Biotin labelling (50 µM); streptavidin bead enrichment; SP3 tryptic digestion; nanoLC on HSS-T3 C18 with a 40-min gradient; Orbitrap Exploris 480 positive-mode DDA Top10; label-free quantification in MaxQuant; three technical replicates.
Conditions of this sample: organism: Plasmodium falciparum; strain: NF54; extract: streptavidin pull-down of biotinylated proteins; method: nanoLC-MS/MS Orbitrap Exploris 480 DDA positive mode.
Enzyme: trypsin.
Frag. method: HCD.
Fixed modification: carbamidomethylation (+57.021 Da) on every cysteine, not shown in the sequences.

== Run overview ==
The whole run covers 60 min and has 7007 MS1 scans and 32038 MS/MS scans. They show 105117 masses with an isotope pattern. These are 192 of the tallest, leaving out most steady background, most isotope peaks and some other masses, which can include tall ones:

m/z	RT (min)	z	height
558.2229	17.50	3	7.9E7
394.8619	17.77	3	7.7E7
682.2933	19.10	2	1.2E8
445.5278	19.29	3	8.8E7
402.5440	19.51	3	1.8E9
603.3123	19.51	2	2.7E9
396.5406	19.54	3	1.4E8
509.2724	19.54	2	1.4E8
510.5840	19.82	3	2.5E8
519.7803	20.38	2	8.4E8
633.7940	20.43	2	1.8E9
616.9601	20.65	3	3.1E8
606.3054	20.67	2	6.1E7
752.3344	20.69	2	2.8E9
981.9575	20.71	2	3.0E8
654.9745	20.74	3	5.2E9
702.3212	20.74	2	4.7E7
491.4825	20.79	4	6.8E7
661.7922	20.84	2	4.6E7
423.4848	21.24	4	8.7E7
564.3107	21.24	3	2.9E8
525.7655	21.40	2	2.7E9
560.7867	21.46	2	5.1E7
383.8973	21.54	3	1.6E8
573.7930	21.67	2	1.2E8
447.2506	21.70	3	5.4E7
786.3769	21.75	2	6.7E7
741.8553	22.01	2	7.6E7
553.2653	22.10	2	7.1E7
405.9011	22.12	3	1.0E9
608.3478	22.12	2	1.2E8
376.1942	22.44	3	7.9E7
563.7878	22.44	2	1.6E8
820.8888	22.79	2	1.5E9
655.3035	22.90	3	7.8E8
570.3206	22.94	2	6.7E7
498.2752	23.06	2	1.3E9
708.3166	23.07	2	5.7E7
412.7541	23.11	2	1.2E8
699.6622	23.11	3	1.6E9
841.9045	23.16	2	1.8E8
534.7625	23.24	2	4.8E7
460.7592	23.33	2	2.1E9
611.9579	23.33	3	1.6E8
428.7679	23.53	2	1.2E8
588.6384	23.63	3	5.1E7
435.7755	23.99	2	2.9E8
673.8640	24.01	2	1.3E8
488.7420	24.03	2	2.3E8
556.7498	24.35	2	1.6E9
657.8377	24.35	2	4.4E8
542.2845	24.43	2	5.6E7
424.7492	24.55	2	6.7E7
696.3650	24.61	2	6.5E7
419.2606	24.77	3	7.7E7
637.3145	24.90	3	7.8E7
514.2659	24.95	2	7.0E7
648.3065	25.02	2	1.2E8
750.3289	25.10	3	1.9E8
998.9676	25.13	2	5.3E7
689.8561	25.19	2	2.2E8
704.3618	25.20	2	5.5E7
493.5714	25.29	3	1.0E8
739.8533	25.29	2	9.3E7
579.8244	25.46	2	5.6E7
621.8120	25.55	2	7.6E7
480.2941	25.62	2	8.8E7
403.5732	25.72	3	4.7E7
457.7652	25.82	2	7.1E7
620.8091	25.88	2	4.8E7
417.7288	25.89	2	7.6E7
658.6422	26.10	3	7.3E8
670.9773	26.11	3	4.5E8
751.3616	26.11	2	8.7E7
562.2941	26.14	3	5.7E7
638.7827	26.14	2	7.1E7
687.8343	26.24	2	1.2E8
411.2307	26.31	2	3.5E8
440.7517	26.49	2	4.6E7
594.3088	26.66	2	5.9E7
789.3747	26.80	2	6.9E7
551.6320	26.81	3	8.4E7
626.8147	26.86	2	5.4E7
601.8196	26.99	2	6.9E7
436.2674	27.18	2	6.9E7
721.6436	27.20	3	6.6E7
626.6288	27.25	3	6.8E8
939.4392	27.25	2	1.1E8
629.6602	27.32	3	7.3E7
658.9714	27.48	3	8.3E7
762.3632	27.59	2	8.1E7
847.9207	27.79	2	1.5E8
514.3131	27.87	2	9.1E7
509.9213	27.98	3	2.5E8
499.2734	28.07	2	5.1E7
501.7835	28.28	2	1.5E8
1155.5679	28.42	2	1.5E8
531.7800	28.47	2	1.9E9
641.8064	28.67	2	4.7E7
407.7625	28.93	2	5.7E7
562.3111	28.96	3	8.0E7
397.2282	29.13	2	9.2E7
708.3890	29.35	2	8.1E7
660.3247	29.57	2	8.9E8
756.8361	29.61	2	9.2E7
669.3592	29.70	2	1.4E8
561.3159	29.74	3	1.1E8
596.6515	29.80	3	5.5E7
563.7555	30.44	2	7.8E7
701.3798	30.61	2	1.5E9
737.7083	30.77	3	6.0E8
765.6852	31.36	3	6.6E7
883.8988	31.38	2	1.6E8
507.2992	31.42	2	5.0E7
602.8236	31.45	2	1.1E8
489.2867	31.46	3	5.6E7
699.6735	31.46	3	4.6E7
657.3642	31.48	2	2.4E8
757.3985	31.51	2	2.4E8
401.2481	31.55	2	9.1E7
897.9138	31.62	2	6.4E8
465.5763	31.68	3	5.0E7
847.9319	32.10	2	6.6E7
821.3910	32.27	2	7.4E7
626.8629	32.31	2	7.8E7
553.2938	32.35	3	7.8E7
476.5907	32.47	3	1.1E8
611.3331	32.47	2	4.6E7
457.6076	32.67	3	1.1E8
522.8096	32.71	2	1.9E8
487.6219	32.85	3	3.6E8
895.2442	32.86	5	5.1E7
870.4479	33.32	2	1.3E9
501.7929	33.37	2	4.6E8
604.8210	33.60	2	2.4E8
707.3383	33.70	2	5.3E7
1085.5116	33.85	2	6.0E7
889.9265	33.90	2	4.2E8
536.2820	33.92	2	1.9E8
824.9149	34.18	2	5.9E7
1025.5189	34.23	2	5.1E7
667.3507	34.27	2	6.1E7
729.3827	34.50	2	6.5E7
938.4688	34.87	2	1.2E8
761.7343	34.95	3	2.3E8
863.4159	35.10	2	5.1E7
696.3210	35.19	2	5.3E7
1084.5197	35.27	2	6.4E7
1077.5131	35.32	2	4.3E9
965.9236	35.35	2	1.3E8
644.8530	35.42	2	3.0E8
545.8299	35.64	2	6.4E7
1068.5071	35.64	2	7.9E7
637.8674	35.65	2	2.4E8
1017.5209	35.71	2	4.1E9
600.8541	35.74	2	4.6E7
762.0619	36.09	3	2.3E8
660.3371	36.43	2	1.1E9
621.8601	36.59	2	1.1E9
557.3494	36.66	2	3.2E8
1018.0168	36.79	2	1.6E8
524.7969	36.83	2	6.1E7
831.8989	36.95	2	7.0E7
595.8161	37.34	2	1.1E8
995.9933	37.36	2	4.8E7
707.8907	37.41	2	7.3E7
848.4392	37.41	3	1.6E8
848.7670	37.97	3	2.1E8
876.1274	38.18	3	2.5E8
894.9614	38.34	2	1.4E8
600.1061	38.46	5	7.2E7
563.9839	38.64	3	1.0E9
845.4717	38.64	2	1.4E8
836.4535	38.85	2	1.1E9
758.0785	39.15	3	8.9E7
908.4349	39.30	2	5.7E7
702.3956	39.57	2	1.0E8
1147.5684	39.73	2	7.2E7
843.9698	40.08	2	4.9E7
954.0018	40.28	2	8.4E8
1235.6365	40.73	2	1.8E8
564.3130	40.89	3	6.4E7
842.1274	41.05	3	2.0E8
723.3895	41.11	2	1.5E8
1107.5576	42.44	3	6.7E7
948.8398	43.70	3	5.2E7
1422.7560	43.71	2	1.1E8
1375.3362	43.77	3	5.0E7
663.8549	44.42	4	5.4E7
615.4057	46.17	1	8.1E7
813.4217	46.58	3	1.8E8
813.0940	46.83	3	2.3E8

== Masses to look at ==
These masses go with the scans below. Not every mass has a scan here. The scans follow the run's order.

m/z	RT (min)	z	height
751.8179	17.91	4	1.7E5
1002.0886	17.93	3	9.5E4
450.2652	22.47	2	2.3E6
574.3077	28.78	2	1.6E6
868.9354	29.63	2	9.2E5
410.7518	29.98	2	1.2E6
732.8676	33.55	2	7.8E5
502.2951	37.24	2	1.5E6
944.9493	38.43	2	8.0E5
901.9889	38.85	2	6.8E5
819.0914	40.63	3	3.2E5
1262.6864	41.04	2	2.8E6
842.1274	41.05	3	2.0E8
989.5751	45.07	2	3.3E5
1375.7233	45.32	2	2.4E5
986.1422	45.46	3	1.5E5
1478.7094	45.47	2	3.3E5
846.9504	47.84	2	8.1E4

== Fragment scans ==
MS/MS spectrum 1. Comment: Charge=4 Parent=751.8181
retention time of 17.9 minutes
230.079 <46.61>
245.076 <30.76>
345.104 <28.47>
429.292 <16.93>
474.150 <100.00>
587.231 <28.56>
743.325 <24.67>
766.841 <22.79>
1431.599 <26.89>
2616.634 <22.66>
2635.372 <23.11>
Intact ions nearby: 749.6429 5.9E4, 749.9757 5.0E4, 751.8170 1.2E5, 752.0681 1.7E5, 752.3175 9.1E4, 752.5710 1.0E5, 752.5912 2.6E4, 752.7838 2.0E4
Fragment annotation:
230.079 → b2
245.076 → internal DE
345.104 → b3
474.150 → b4
587.231 → b5
766.841 → y13^2
1431.599 → y12
Candidates:
  NDDEIIDGEDNNQTYSQHSTDNHTNK, 0.60

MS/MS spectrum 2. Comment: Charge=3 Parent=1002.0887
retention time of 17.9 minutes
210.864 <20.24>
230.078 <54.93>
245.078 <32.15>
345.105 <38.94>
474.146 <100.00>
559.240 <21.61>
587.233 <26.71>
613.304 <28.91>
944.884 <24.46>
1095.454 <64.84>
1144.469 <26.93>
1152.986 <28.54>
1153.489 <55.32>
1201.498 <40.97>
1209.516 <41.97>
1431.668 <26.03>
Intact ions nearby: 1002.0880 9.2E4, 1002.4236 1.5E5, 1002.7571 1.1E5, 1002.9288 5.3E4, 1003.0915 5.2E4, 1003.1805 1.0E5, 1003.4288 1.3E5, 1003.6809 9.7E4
Fragment annotation:
230.078 → b2
245.078 → internal DE
345.105 → b3
474.146 → b4
559.240 → a5
587.233 → b5
613.304 → y5
1095.454 → y19^2
1144.469 → y20-17^2
1152.986 → y20^2
1153.489 → y20^2+i
1209.516 → y21^2
Candidates:
  NDDEIIDGEDNNQTYSQHSTDNHTNK, 0.90

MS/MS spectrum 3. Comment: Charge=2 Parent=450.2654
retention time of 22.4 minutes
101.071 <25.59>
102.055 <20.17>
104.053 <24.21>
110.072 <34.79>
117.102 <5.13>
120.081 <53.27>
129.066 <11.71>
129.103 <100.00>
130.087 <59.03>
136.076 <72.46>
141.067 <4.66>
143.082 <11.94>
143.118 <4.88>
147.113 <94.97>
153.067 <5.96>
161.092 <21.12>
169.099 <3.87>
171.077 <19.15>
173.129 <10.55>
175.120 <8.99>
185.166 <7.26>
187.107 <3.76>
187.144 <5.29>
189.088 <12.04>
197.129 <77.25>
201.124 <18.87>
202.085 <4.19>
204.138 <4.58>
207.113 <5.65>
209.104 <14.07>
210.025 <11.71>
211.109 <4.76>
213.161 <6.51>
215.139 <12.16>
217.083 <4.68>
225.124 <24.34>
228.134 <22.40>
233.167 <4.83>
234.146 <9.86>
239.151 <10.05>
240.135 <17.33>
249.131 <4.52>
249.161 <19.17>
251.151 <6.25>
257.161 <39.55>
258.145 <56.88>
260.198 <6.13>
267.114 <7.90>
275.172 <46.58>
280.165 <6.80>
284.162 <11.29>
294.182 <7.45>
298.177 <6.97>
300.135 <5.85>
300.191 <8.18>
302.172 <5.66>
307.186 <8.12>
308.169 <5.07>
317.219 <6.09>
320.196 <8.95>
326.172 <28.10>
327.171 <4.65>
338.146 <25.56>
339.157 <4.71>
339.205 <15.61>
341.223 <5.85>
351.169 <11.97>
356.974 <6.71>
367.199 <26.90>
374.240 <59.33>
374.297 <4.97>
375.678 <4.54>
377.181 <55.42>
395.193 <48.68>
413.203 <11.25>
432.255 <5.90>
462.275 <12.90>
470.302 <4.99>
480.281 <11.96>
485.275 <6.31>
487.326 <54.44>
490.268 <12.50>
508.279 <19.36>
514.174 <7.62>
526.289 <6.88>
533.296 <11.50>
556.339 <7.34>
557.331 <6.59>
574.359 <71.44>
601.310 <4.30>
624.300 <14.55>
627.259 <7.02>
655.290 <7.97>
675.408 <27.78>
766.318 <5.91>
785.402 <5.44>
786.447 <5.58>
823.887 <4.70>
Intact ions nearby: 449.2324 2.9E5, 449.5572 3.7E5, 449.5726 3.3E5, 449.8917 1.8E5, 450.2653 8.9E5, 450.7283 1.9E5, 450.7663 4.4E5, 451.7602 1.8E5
Fragment annotation:
129.103 → y1-18
130.087 → y1-17
147.113 → y1
173.129 → a2
201.124 → b2
260.198 → y2
280.165 → b3-18
298.177 → b3
326.172 → internal PDL
374.240 → y3
395.193 → b4-18
413.203 → b4
470.302 → y4-17
487.326 → y4
508.279 → b5-18
526.289 → b5
786.447 → y7
Candidates:
  ISPDLNIK, 0.99

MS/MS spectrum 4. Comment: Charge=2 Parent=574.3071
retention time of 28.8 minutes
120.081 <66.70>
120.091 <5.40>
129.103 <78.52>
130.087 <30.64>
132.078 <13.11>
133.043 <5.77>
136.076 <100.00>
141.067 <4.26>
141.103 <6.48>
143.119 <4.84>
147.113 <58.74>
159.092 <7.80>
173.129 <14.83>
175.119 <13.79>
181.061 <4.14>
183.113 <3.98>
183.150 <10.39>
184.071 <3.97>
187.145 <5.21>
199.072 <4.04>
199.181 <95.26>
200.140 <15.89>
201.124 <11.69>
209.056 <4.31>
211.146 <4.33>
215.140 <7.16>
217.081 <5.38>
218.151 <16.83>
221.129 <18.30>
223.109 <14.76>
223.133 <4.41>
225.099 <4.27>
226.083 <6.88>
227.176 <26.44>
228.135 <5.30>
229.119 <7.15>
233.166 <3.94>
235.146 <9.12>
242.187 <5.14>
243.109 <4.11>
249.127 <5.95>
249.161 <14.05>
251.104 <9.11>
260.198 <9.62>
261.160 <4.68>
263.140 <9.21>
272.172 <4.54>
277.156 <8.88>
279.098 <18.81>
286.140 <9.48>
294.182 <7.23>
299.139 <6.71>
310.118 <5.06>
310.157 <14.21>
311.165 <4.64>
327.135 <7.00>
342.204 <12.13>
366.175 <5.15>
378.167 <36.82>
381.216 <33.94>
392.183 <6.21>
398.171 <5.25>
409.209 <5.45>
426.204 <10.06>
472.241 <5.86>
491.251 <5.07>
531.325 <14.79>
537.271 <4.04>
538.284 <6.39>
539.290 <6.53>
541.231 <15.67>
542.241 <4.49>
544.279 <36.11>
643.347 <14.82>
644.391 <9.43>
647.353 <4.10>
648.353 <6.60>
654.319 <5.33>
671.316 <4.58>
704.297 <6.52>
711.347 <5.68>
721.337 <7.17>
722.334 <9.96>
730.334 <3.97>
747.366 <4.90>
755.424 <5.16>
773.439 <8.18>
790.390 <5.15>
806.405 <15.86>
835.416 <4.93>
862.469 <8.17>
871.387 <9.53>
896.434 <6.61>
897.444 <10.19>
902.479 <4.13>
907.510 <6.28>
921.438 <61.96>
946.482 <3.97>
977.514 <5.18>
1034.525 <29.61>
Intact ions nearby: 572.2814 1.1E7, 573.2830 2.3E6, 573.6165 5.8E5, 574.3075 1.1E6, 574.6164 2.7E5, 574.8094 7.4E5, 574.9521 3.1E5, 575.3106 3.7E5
Fragment annotation:
129.103 → y1-18
130.087 → y1-17
136.076 → Imm-Y
147.113 → y1
199.181 → a2
200.140 → y2-18
201.124 → y2-17
218.151 → y2
227.176 → b2
229.119 → internal LD
235.146 → internal YV-28
251.104 → internal DY-28
263.140 → internal YV
279.098 → internal DY
299.139 → internal YY-28
327.135 → internal YY
342.204 → b3
378.167 → internal DYV
381.216 → y3
392.183 → internal LDY
398.171 → internal YYA
426.204 → internal YVY
491.251 → internal LDYV
541.231 → internal DYVY
544.279 → y4
643.347 → y5
806.405 → y6
921.438 → y7
1034.525 → y8
Candidates:
  ILDYVYYAK, 0.99

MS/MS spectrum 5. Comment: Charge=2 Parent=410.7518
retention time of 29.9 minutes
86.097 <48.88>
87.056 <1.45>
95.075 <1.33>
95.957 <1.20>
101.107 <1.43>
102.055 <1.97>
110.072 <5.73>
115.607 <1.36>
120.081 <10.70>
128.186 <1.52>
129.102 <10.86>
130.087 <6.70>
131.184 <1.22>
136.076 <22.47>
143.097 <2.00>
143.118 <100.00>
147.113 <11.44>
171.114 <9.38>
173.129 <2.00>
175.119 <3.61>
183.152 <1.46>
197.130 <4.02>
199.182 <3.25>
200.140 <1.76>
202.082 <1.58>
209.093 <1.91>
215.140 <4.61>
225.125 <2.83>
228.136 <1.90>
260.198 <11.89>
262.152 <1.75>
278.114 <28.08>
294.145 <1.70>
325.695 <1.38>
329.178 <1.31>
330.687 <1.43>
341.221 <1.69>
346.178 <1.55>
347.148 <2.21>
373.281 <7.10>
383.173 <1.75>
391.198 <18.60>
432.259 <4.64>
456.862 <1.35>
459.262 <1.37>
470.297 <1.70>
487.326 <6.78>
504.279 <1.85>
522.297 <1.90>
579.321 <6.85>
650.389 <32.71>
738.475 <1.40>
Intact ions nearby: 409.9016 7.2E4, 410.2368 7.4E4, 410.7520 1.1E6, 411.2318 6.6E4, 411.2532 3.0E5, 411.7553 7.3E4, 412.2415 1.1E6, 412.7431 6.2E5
Fragment annotation:
86.097 → Imm-L/I
87.056 → Imm-N
101.107 → Imm-K
129.102 → y1-18
130.087 → y1-17
136.076 → Imm-Y
143.118 → a2
147.113 → y1
171.114 → b2
200.140 → internal NL-28
228.136 → internal NL
260.198 → y2
278.114 → internal YN
325.695 → y5^2
341.221 → internal NLL
373.281 → y3
391.198 → internal IYN
470.297 → y4-17
487.326 → y4
650.389 → y5
Candidates:
  GIYNLLK, 0.95

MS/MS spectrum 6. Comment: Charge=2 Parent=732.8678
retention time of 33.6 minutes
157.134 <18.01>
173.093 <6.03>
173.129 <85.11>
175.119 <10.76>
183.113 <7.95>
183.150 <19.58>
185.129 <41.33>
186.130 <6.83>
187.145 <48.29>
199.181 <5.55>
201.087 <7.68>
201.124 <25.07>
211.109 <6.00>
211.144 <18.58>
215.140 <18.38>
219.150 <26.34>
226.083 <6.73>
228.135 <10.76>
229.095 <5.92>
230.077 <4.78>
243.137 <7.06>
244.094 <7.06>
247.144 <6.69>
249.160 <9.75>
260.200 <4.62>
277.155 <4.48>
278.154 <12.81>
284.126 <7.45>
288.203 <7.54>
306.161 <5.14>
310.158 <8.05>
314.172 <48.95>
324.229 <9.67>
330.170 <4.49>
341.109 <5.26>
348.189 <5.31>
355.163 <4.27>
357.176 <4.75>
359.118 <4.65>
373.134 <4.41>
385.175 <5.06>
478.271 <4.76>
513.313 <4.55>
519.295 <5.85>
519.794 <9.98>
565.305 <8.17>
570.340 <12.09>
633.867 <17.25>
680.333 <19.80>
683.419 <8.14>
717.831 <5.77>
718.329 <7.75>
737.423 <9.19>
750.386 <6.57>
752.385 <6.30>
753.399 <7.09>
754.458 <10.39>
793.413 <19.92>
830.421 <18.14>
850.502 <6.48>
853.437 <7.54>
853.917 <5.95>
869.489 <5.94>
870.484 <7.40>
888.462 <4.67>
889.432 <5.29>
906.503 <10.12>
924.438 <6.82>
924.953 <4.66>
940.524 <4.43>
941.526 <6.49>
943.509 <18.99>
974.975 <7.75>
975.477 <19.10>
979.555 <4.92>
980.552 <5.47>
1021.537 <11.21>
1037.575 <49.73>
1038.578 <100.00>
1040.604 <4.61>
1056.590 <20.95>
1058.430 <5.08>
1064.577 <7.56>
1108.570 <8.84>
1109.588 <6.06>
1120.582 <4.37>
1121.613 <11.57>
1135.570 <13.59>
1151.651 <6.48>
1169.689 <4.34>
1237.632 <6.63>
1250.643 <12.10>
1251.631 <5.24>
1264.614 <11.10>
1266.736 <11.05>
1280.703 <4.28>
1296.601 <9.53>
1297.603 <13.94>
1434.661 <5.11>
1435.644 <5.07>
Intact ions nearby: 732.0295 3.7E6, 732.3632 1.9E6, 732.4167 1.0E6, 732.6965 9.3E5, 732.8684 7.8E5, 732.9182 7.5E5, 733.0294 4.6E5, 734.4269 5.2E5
Fragment annotation:
173.129 → a2
183.113 → b2-18
201.124 → b2
278.154 → y2
330.170 → b3
478.271 → y4
565.305 → y5
680.333 → y6
793.413 → y7
906.503 → y8
1021.537 → y9
1135.570 → y10
1264.614 → y11
Candidates:
  SLENDLIDSSIMK, 0.99

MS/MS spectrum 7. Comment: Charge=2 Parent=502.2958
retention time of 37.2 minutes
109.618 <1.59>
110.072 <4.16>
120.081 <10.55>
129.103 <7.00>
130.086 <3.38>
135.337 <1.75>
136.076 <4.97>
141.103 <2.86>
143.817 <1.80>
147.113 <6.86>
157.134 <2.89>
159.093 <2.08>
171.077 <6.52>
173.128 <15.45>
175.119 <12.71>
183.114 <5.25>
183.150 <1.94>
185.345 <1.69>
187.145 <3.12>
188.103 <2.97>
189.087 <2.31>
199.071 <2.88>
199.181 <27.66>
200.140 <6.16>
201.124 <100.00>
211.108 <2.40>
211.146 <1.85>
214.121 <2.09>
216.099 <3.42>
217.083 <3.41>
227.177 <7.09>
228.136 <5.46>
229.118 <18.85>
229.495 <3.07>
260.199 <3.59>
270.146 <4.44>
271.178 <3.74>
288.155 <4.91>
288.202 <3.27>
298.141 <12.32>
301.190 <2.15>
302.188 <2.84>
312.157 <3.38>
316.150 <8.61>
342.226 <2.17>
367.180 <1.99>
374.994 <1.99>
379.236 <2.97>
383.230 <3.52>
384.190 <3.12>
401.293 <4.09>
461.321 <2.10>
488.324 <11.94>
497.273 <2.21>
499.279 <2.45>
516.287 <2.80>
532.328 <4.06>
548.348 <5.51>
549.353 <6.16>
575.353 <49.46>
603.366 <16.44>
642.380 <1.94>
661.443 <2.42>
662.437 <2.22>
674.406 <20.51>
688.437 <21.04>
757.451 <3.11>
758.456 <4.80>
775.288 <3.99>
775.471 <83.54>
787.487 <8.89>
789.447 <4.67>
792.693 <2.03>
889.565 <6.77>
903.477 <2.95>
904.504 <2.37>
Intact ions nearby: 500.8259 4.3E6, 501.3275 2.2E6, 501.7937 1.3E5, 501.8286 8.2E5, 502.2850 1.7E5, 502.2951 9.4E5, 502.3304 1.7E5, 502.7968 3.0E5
Fragment annotation:
175.119 → y1
199.181 → internal IL-28
201.124 → a2
211.108 → b2-18
227.177 → internal IL
229.118 → b2
271.178 → y2-17
288.155 → a3
288.202 → y2
298.141 → b3-18
316.150 → b3
379.236 → y7-18^2
401.293 → y3
488.324 → y4
575.353 → y5
688.437 → y6
757.451 → y7-18
775.471 → y7
Candidates:
  DLSLSSILR, 0.99

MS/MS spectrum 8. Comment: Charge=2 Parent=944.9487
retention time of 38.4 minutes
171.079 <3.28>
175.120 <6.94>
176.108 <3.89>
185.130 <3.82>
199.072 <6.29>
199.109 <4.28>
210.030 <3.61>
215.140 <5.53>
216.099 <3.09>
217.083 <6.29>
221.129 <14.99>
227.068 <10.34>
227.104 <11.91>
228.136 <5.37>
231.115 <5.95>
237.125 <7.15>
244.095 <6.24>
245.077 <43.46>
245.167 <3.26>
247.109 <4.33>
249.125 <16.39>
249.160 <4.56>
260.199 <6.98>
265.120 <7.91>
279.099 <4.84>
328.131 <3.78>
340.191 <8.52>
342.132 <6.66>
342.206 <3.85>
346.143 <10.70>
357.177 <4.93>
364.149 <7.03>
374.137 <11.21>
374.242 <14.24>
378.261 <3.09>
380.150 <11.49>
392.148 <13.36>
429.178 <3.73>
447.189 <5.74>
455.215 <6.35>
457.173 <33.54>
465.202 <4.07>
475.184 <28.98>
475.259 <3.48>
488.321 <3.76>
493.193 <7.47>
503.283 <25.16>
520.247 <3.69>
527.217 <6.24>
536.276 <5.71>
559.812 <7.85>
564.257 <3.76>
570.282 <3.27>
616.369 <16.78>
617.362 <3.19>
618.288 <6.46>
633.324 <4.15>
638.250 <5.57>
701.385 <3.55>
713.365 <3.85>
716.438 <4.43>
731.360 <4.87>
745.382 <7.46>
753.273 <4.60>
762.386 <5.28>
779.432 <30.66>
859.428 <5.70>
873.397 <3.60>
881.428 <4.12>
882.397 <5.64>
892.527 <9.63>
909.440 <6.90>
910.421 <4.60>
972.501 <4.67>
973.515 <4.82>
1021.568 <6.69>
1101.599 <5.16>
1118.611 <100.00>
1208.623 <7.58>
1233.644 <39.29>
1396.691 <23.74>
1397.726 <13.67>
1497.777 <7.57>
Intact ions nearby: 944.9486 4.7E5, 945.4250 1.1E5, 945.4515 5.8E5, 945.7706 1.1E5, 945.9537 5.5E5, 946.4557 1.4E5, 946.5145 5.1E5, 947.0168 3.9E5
Fragment annotation:
199.109 → internal PE-28
216.099 → internal EN-28
217.083 → a2
221.129 → internal FT-28
227.068 → b2-18
227.104 → internal PE
228.136 → internal NL
231.115 → internal FT-18
237.125 → internal TY-28
244.095 → internal EN
245.077 → b2
247.109 → internal TY-18
249.125 → internal FT
260.199 → y2
265.120 → internal TY
279.099 → internal YD
340.191 → internal PEI
342.132 → internal DPE
357.177 → internal IEN
364.149 → a3
374.137 → b3-18
374.242 → y3
380.150 → internal TYD
392.148 → b3
455.215 → internal DPEI
465.202 → a4
475.184 → b4-18
493.193 → b4
503.283 → y4
520.247 → internal YIEN
527.217 → internal DFTY
559.812 → y9^2
616.369 → y5
638.250 → b5-18
745.382 → internal PEIYIE
753.273 → b6-18
779.432 → y6
892.527 → y7
1021.568 → y8
1101.599 → y9-17
1118.611 → y9
1233.644 → y10
1396.691 → y11
1497.777 → y12
Candidates:
  EDFTYDPEIYIENLK, 0.99

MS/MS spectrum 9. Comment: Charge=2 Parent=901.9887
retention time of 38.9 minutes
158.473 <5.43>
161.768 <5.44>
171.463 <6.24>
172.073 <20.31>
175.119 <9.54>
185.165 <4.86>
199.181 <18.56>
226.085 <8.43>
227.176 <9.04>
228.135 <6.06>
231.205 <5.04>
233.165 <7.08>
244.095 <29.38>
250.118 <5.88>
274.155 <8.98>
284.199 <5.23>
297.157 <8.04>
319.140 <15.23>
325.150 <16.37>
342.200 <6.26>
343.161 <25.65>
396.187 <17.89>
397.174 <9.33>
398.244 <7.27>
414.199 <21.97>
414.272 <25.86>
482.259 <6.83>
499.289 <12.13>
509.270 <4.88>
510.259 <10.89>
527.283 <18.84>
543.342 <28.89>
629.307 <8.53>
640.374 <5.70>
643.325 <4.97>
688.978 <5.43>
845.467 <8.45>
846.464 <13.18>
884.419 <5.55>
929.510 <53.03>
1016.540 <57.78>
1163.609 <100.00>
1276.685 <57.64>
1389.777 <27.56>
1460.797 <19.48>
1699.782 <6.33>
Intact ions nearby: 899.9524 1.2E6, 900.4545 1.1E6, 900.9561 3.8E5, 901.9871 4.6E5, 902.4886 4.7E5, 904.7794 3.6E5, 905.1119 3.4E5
Fragment annotation:
175.119 → y1
199.181 → internal LI-28
226.085 → b2-18
227.176 → internal LI
228.135 → internal LN
244.095 → b2
284.199 → internal VAL
325.150 → b3-18
343.161 → b3
396.187 → b4-18
397.174 → b4-17
414.199 → b4
499.289 → a5
509.270 → b5-18
510.259 → b5-17
527.283 → b5
640.374 → b6
929.510 → y8
1016.540 → y9
1163.609 → y10
1276.685 → y11
1389.777 → y12
1460.797 → y13
Candidates:
  ENVALIFSPSLNTELR, 0.99

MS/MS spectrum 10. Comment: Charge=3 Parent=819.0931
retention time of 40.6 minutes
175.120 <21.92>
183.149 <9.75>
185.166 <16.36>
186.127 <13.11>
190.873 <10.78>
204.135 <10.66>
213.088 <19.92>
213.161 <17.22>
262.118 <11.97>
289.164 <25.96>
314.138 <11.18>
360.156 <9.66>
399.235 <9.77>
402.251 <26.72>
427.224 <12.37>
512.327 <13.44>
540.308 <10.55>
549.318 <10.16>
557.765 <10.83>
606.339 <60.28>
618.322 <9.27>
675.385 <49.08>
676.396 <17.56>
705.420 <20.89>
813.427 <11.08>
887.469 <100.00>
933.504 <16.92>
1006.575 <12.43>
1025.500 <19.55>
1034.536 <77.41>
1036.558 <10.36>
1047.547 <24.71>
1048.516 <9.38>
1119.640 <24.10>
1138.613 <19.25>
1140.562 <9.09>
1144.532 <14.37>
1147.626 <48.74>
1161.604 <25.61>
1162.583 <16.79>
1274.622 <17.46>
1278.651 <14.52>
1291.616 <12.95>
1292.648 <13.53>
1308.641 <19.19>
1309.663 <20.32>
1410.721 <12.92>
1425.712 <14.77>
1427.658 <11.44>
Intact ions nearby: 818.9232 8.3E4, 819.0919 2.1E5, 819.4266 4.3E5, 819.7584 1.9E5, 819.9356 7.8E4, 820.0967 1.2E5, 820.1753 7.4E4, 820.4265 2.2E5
Fragment annotation:
175.120 → y1
213.088 → internal PD
262.118 → internal FN
289.164 → y2
360.156 → internal PDF
399.235 → b3
402.251 → y3
512.327 → b4
549.318 → y4
606.339 → y5
675.385 → b5
705.420 → y6
813.427 → p-17^3
887.469 → b7
933.504 → y8
1034.536 → b8
1047.547 → y9
1147.626 → b9
1161.604 → y10
1291.616 → y11-17
1308.641 → y11
Candidates:
  RLEIYPDFIFNNNNVGFINR, 0.99

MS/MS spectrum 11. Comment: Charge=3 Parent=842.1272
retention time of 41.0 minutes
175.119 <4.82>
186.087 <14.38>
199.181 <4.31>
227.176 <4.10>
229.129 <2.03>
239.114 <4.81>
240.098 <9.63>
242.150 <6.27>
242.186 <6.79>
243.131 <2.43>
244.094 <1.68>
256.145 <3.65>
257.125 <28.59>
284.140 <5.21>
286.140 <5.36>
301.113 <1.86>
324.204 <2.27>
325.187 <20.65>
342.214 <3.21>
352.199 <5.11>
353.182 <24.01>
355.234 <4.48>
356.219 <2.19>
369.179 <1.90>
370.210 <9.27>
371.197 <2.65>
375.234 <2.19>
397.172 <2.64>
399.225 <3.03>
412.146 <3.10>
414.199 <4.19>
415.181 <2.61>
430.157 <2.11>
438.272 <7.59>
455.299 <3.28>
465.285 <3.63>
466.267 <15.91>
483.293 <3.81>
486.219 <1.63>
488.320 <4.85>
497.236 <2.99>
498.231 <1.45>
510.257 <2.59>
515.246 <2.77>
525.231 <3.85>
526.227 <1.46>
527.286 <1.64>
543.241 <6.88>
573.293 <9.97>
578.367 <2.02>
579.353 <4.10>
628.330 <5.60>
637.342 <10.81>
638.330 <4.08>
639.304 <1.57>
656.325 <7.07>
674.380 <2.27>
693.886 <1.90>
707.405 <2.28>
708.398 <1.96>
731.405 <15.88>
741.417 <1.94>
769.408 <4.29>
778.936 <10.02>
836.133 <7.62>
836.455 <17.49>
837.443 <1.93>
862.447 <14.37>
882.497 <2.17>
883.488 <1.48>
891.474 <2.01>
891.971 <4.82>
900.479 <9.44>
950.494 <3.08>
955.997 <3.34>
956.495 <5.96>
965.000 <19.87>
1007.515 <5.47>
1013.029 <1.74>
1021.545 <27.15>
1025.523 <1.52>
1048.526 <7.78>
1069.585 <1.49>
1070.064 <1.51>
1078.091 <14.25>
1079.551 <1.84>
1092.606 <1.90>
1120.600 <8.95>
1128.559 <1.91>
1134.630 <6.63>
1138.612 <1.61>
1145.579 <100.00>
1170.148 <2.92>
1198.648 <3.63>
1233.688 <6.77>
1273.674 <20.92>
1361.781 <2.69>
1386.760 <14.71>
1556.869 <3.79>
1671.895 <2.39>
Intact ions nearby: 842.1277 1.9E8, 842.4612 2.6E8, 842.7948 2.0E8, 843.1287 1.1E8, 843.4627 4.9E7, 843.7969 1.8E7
Fragment annotation:
175.119 → y1
186.087 → b2
199.181 → internal LL-28
227.176 → internal LL
229.129 → a3
239.114 → b3-18
240.098 → b3-17
242.150 → internal GAL
242.186 → internal IK
244.094 → internal QD
256.145 → internal PW-28
257.125 → b3
284.140 → internal PW
286.140 → internal DGI
301.113 → internal QDG
342.214 → a4
352.199 → b4-18
353.182 → b4-17
355.234 → internal GALL
356.219 → internal LLE
370.210 → b4
375.234 → y3
399.225 → internal DGII
414.199 → internal QDGI
415.181 → internal PWM
430.157 → internal EQDG
455.299 → a5
465.285 → b5-18
466.267 → b5-17
483.293 → b5
486.219 → internal LEQD
488.320 → y4
573.293 → y10^2
578.367 → b6-18
579.353 → b6-17
628.330 → y11-18^2
637.342 → y11^2
674.380 → y6
693.886 → y12^2
707.405 → b7-18
708.398 → b7-17
731.405 → y7
741.417 → y13-18^2
778.936 → y14^2
836.455 → y15^2
862.447 → y8
891.474 → y16-18^2
891.971 → y16-17^2
900.479 → y16^2
950.494 → b9-18
955.997 → y17-18^2
956.495 → y17-17^2
965.000 → y17^2
1007.515 → b10-18
1013.029 → y18-17^2
1021.545 → y18^2
1025.523 → b10
1048.526 → y9
1078.091 → y19^2
1120.600 → b11-18
1128.559 → y10-17
1134.630 → y20^2
1138.612 → b11
1145.579 → y10
1170.148 → y21^2
1198.648 → y22^2
1233.688 → b12-18
1273.674 → y11
1361.781 → b13-18
1386.760 → y12
1556.869 → y14
1671.895 → y15
Candidates:
  QGALLLEQDGIIKPWMGGEISLR, 0.99

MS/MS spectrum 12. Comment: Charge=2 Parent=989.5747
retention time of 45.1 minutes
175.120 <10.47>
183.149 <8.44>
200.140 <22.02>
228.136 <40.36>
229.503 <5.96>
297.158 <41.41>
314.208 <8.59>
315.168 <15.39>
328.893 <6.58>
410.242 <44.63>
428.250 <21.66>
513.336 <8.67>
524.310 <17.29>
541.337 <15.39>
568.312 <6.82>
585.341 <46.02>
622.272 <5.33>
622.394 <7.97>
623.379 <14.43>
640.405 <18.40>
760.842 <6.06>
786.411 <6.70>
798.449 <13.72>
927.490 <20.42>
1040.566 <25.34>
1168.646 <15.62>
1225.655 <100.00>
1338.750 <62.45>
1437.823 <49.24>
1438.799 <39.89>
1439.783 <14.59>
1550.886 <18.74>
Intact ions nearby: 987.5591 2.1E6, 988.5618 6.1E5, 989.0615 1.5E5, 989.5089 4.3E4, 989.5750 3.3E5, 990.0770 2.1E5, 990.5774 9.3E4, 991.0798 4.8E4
Fragment annotation:
175.120 → y1
200.140 → a2
228.136 → b2
297.158 → b3-18
314.208 → internal LSL
315.168 → b3
410.242 → b4-18
428.250 → b4
524.310 → b5-17
541.337 → b5
568.312 → y5-17
585.341 → y5
622.394 → b6-18
623.379 → b6-17
640.405 → b6
798.449 → y7
927.490 → y8
1040.566 → y9
1168.646 → y10
1225.655 → y11
1338.750 → y12
1437.823 → y13
1550.886 → y14
Candidates:
  NLSLIVLGQIENVPEALR, 0.99

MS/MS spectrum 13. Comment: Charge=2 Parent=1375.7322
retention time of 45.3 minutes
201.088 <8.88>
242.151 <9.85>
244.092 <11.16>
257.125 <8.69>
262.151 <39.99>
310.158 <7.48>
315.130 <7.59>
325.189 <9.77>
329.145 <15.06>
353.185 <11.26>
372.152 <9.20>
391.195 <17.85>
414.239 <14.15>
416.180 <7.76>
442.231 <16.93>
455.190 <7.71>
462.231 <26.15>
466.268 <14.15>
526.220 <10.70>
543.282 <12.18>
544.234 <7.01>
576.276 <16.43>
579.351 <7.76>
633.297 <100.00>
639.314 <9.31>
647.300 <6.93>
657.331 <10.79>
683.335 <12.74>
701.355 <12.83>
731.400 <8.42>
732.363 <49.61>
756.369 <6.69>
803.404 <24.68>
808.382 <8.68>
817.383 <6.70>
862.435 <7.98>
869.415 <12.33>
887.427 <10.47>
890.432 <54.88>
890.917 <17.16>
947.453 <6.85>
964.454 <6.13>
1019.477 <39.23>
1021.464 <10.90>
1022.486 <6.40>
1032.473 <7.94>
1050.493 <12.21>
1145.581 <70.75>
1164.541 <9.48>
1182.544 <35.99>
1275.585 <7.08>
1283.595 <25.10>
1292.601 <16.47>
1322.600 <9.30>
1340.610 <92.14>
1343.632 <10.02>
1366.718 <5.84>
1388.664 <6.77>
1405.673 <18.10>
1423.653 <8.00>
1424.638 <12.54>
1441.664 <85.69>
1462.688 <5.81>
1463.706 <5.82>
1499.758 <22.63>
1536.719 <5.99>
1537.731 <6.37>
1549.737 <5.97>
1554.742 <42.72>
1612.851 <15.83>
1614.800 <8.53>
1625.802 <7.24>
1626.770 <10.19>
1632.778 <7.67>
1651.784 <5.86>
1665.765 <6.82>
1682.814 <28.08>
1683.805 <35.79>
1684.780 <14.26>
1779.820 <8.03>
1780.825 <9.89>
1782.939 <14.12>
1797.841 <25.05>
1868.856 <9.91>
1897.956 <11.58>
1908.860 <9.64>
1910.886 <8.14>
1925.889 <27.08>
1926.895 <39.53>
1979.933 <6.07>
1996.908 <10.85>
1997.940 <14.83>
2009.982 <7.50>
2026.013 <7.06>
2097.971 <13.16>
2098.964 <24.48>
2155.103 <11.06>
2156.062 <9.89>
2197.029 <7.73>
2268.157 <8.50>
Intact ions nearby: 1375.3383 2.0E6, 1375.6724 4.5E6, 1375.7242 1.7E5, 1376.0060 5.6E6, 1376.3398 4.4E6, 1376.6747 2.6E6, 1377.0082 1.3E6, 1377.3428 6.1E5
Fragment annotation:
257.125 → b3
353.185 → b4-17
466.268 → b5-17
579.351 → b6-17
731.400 → y7
862.435 → y8
1145.581 → y10
1366.718 → p-18^2
1499.758 → y11
1612.851 → y12
1782.939 → y14
1897.956 → y15
2026.013 → y16
2155.103 → y17
2268.157 → y18
Candidates:
  QGALLLEQDGIIK[Biotin]PWMGGEISLR, 0.40

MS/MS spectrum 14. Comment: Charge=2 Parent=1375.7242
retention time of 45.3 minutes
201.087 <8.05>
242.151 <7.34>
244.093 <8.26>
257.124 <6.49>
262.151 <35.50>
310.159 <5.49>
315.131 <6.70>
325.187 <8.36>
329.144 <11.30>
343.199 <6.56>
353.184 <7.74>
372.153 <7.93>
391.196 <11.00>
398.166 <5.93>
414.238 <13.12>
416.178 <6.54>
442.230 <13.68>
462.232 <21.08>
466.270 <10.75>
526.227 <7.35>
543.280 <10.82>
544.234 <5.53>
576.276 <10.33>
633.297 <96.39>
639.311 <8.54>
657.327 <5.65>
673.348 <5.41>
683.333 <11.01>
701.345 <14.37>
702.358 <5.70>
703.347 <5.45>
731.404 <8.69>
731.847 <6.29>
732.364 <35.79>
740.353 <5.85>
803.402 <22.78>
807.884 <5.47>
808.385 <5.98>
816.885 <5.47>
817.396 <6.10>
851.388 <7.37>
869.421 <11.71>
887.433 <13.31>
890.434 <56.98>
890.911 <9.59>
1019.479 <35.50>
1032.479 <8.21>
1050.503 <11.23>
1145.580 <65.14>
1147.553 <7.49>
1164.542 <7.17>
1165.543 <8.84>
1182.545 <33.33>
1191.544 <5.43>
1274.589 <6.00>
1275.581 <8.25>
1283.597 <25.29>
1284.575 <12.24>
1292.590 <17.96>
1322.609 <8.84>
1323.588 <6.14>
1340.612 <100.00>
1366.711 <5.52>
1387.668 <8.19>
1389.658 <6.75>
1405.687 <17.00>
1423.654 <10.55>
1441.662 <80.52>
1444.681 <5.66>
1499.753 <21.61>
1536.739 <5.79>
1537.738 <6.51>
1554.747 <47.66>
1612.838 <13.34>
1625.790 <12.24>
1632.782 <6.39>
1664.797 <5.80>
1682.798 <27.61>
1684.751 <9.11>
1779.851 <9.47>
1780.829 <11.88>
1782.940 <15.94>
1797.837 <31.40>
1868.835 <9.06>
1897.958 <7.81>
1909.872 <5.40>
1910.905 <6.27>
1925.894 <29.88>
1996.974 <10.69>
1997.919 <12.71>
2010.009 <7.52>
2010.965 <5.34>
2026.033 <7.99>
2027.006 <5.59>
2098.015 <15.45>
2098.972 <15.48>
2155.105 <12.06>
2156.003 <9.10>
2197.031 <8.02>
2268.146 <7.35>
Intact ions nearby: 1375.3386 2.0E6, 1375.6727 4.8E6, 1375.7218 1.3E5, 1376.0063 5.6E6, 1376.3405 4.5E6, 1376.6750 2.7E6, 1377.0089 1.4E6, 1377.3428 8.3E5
Fragment annotation:
257.124 → b3
353.184 → b4-17
466.270 → b5-17
731.404 → y7
1145.580 → y10
1366.711 → p-18^2
1499.753 → y11
1612.838 → y12
1782.940 → y14
1897.958 → y15
2026.033 → y16
2268.146 → y18
Candidates:
  QGALLLEQDGIIK[Biotin]PWMGGEISLR, 0.40

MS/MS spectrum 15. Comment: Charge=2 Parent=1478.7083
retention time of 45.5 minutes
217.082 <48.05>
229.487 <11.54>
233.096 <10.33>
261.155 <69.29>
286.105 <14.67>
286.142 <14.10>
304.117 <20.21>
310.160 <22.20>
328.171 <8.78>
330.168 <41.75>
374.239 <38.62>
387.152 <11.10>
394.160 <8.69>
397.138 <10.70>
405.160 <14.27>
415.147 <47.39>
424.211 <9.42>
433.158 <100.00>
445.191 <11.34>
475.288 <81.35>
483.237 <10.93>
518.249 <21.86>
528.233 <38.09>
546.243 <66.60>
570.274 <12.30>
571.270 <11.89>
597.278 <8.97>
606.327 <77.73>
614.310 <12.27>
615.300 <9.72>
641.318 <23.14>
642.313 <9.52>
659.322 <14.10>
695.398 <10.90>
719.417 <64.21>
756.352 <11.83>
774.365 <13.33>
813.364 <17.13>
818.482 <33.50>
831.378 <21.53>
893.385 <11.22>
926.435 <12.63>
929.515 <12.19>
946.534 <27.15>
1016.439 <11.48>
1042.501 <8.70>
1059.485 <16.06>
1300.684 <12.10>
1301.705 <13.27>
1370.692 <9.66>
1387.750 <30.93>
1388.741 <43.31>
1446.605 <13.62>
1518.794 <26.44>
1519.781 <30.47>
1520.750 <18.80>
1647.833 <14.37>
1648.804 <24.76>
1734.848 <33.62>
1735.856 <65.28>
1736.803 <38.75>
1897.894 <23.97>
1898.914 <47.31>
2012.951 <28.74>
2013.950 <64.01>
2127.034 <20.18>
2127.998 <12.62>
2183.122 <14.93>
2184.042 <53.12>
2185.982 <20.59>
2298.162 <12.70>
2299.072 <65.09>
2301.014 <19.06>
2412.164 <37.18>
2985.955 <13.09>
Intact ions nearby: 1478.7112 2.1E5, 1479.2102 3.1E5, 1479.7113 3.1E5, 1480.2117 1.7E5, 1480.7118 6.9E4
Fragment annotation:
217.082 → b2
233.096 → internal MT
261.155 → y2
286.105 → b3-18
286.142 → internal LDG
304.117 → b3
330.168 → internal SEI
374.239 → y3
405.160 → a4
415.147 → b4-18
433.158 → b4
445.191 → internal DSEI
475.288 → y4
483.237 → internal K[Biotin]Q
518.249 → a5
528.233 → b5-18
546.243 → b5
570.274 → internal SK[Biotin]Q
606.327 → y5
641.318 → b6-18
659.322 → b6
719.417 → y6
756.352 → b7-18
774.365 → b7
813.364 → b8-18
818.482 → y7
831.378 → b8
926.435 → b9-18
929.515 → y8-17
946.534 → y8
1059.485 → b10
1370.692 → y22^2
1387.750 → y10
1518.794 → y11
1647.833 → y12
1734.848 → y13
1735.856 → y13+i
1897.894 → y14
2012.951 → y15
2013.950 → y15+i
Candidates:
  TDSEILDGLDYSEMSK[Biotin]QVLMTLNK, 0.90

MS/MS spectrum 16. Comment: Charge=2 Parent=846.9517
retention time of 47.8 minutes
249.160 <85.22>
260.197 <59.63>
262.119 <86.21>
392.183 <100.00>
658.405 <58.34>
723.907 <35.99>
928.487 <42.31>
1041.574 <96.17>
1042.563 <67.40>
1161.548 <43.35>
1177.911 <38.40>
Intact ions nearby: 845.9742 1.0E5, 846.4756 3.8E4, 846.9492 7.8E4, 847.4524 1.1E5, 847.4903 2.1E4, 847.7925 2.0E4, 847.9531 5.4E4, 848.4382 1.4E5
Fragment annotation:
249.160 → a2
260.197 → y2
392.183 → b3
928.487 → y7
1041.574 → y8
Candidates:
  LYDFIIDYLNYIK, 0.90

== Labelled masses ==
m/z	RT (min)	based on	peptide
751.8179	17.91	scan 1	NDDEIIDGEDNNQTYSQHSTDNHTNK (uncertain)
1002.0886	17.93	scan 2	NDDEIIDGEDNNQTYSQHSTDNHTNK
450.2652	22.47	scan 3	ISPDLNIK
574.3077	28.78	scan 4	ILDYVYYAK
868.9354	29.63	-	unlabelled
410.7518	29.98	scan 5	GIYNLLK
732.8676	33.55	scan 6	SLENDLIDSSIMK
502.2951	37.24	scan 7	DLSLSSILR
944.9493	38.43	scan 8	EDFTYDPEIYIENLK
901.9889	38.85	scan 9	ENVALIFSPSLNTELR
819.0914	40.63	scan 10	RLEIYPDFIFNNNNVGFINR
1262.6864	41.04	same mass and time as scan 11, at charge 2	QGALLLEQDGIIKPWMGGEISLR
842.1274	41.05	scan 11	QGALLLEQDGIIKPWMGGEISLR
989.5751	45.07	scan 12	NLSLIVLGQIENVPEALR
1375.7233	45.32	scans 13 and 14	QGALLLEQDGIIK[Biotin]PWMGGEISLR (only a guess)
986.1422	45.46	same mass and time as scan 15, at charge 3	TDSEILDGLDYSEMSK[Biotin]QVLMTLNK
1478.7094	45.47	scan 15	TDSEILDGLDYSEMSK[Biotin]QVLMTLNK
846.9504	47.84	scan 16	LYDFIIDYLNYIK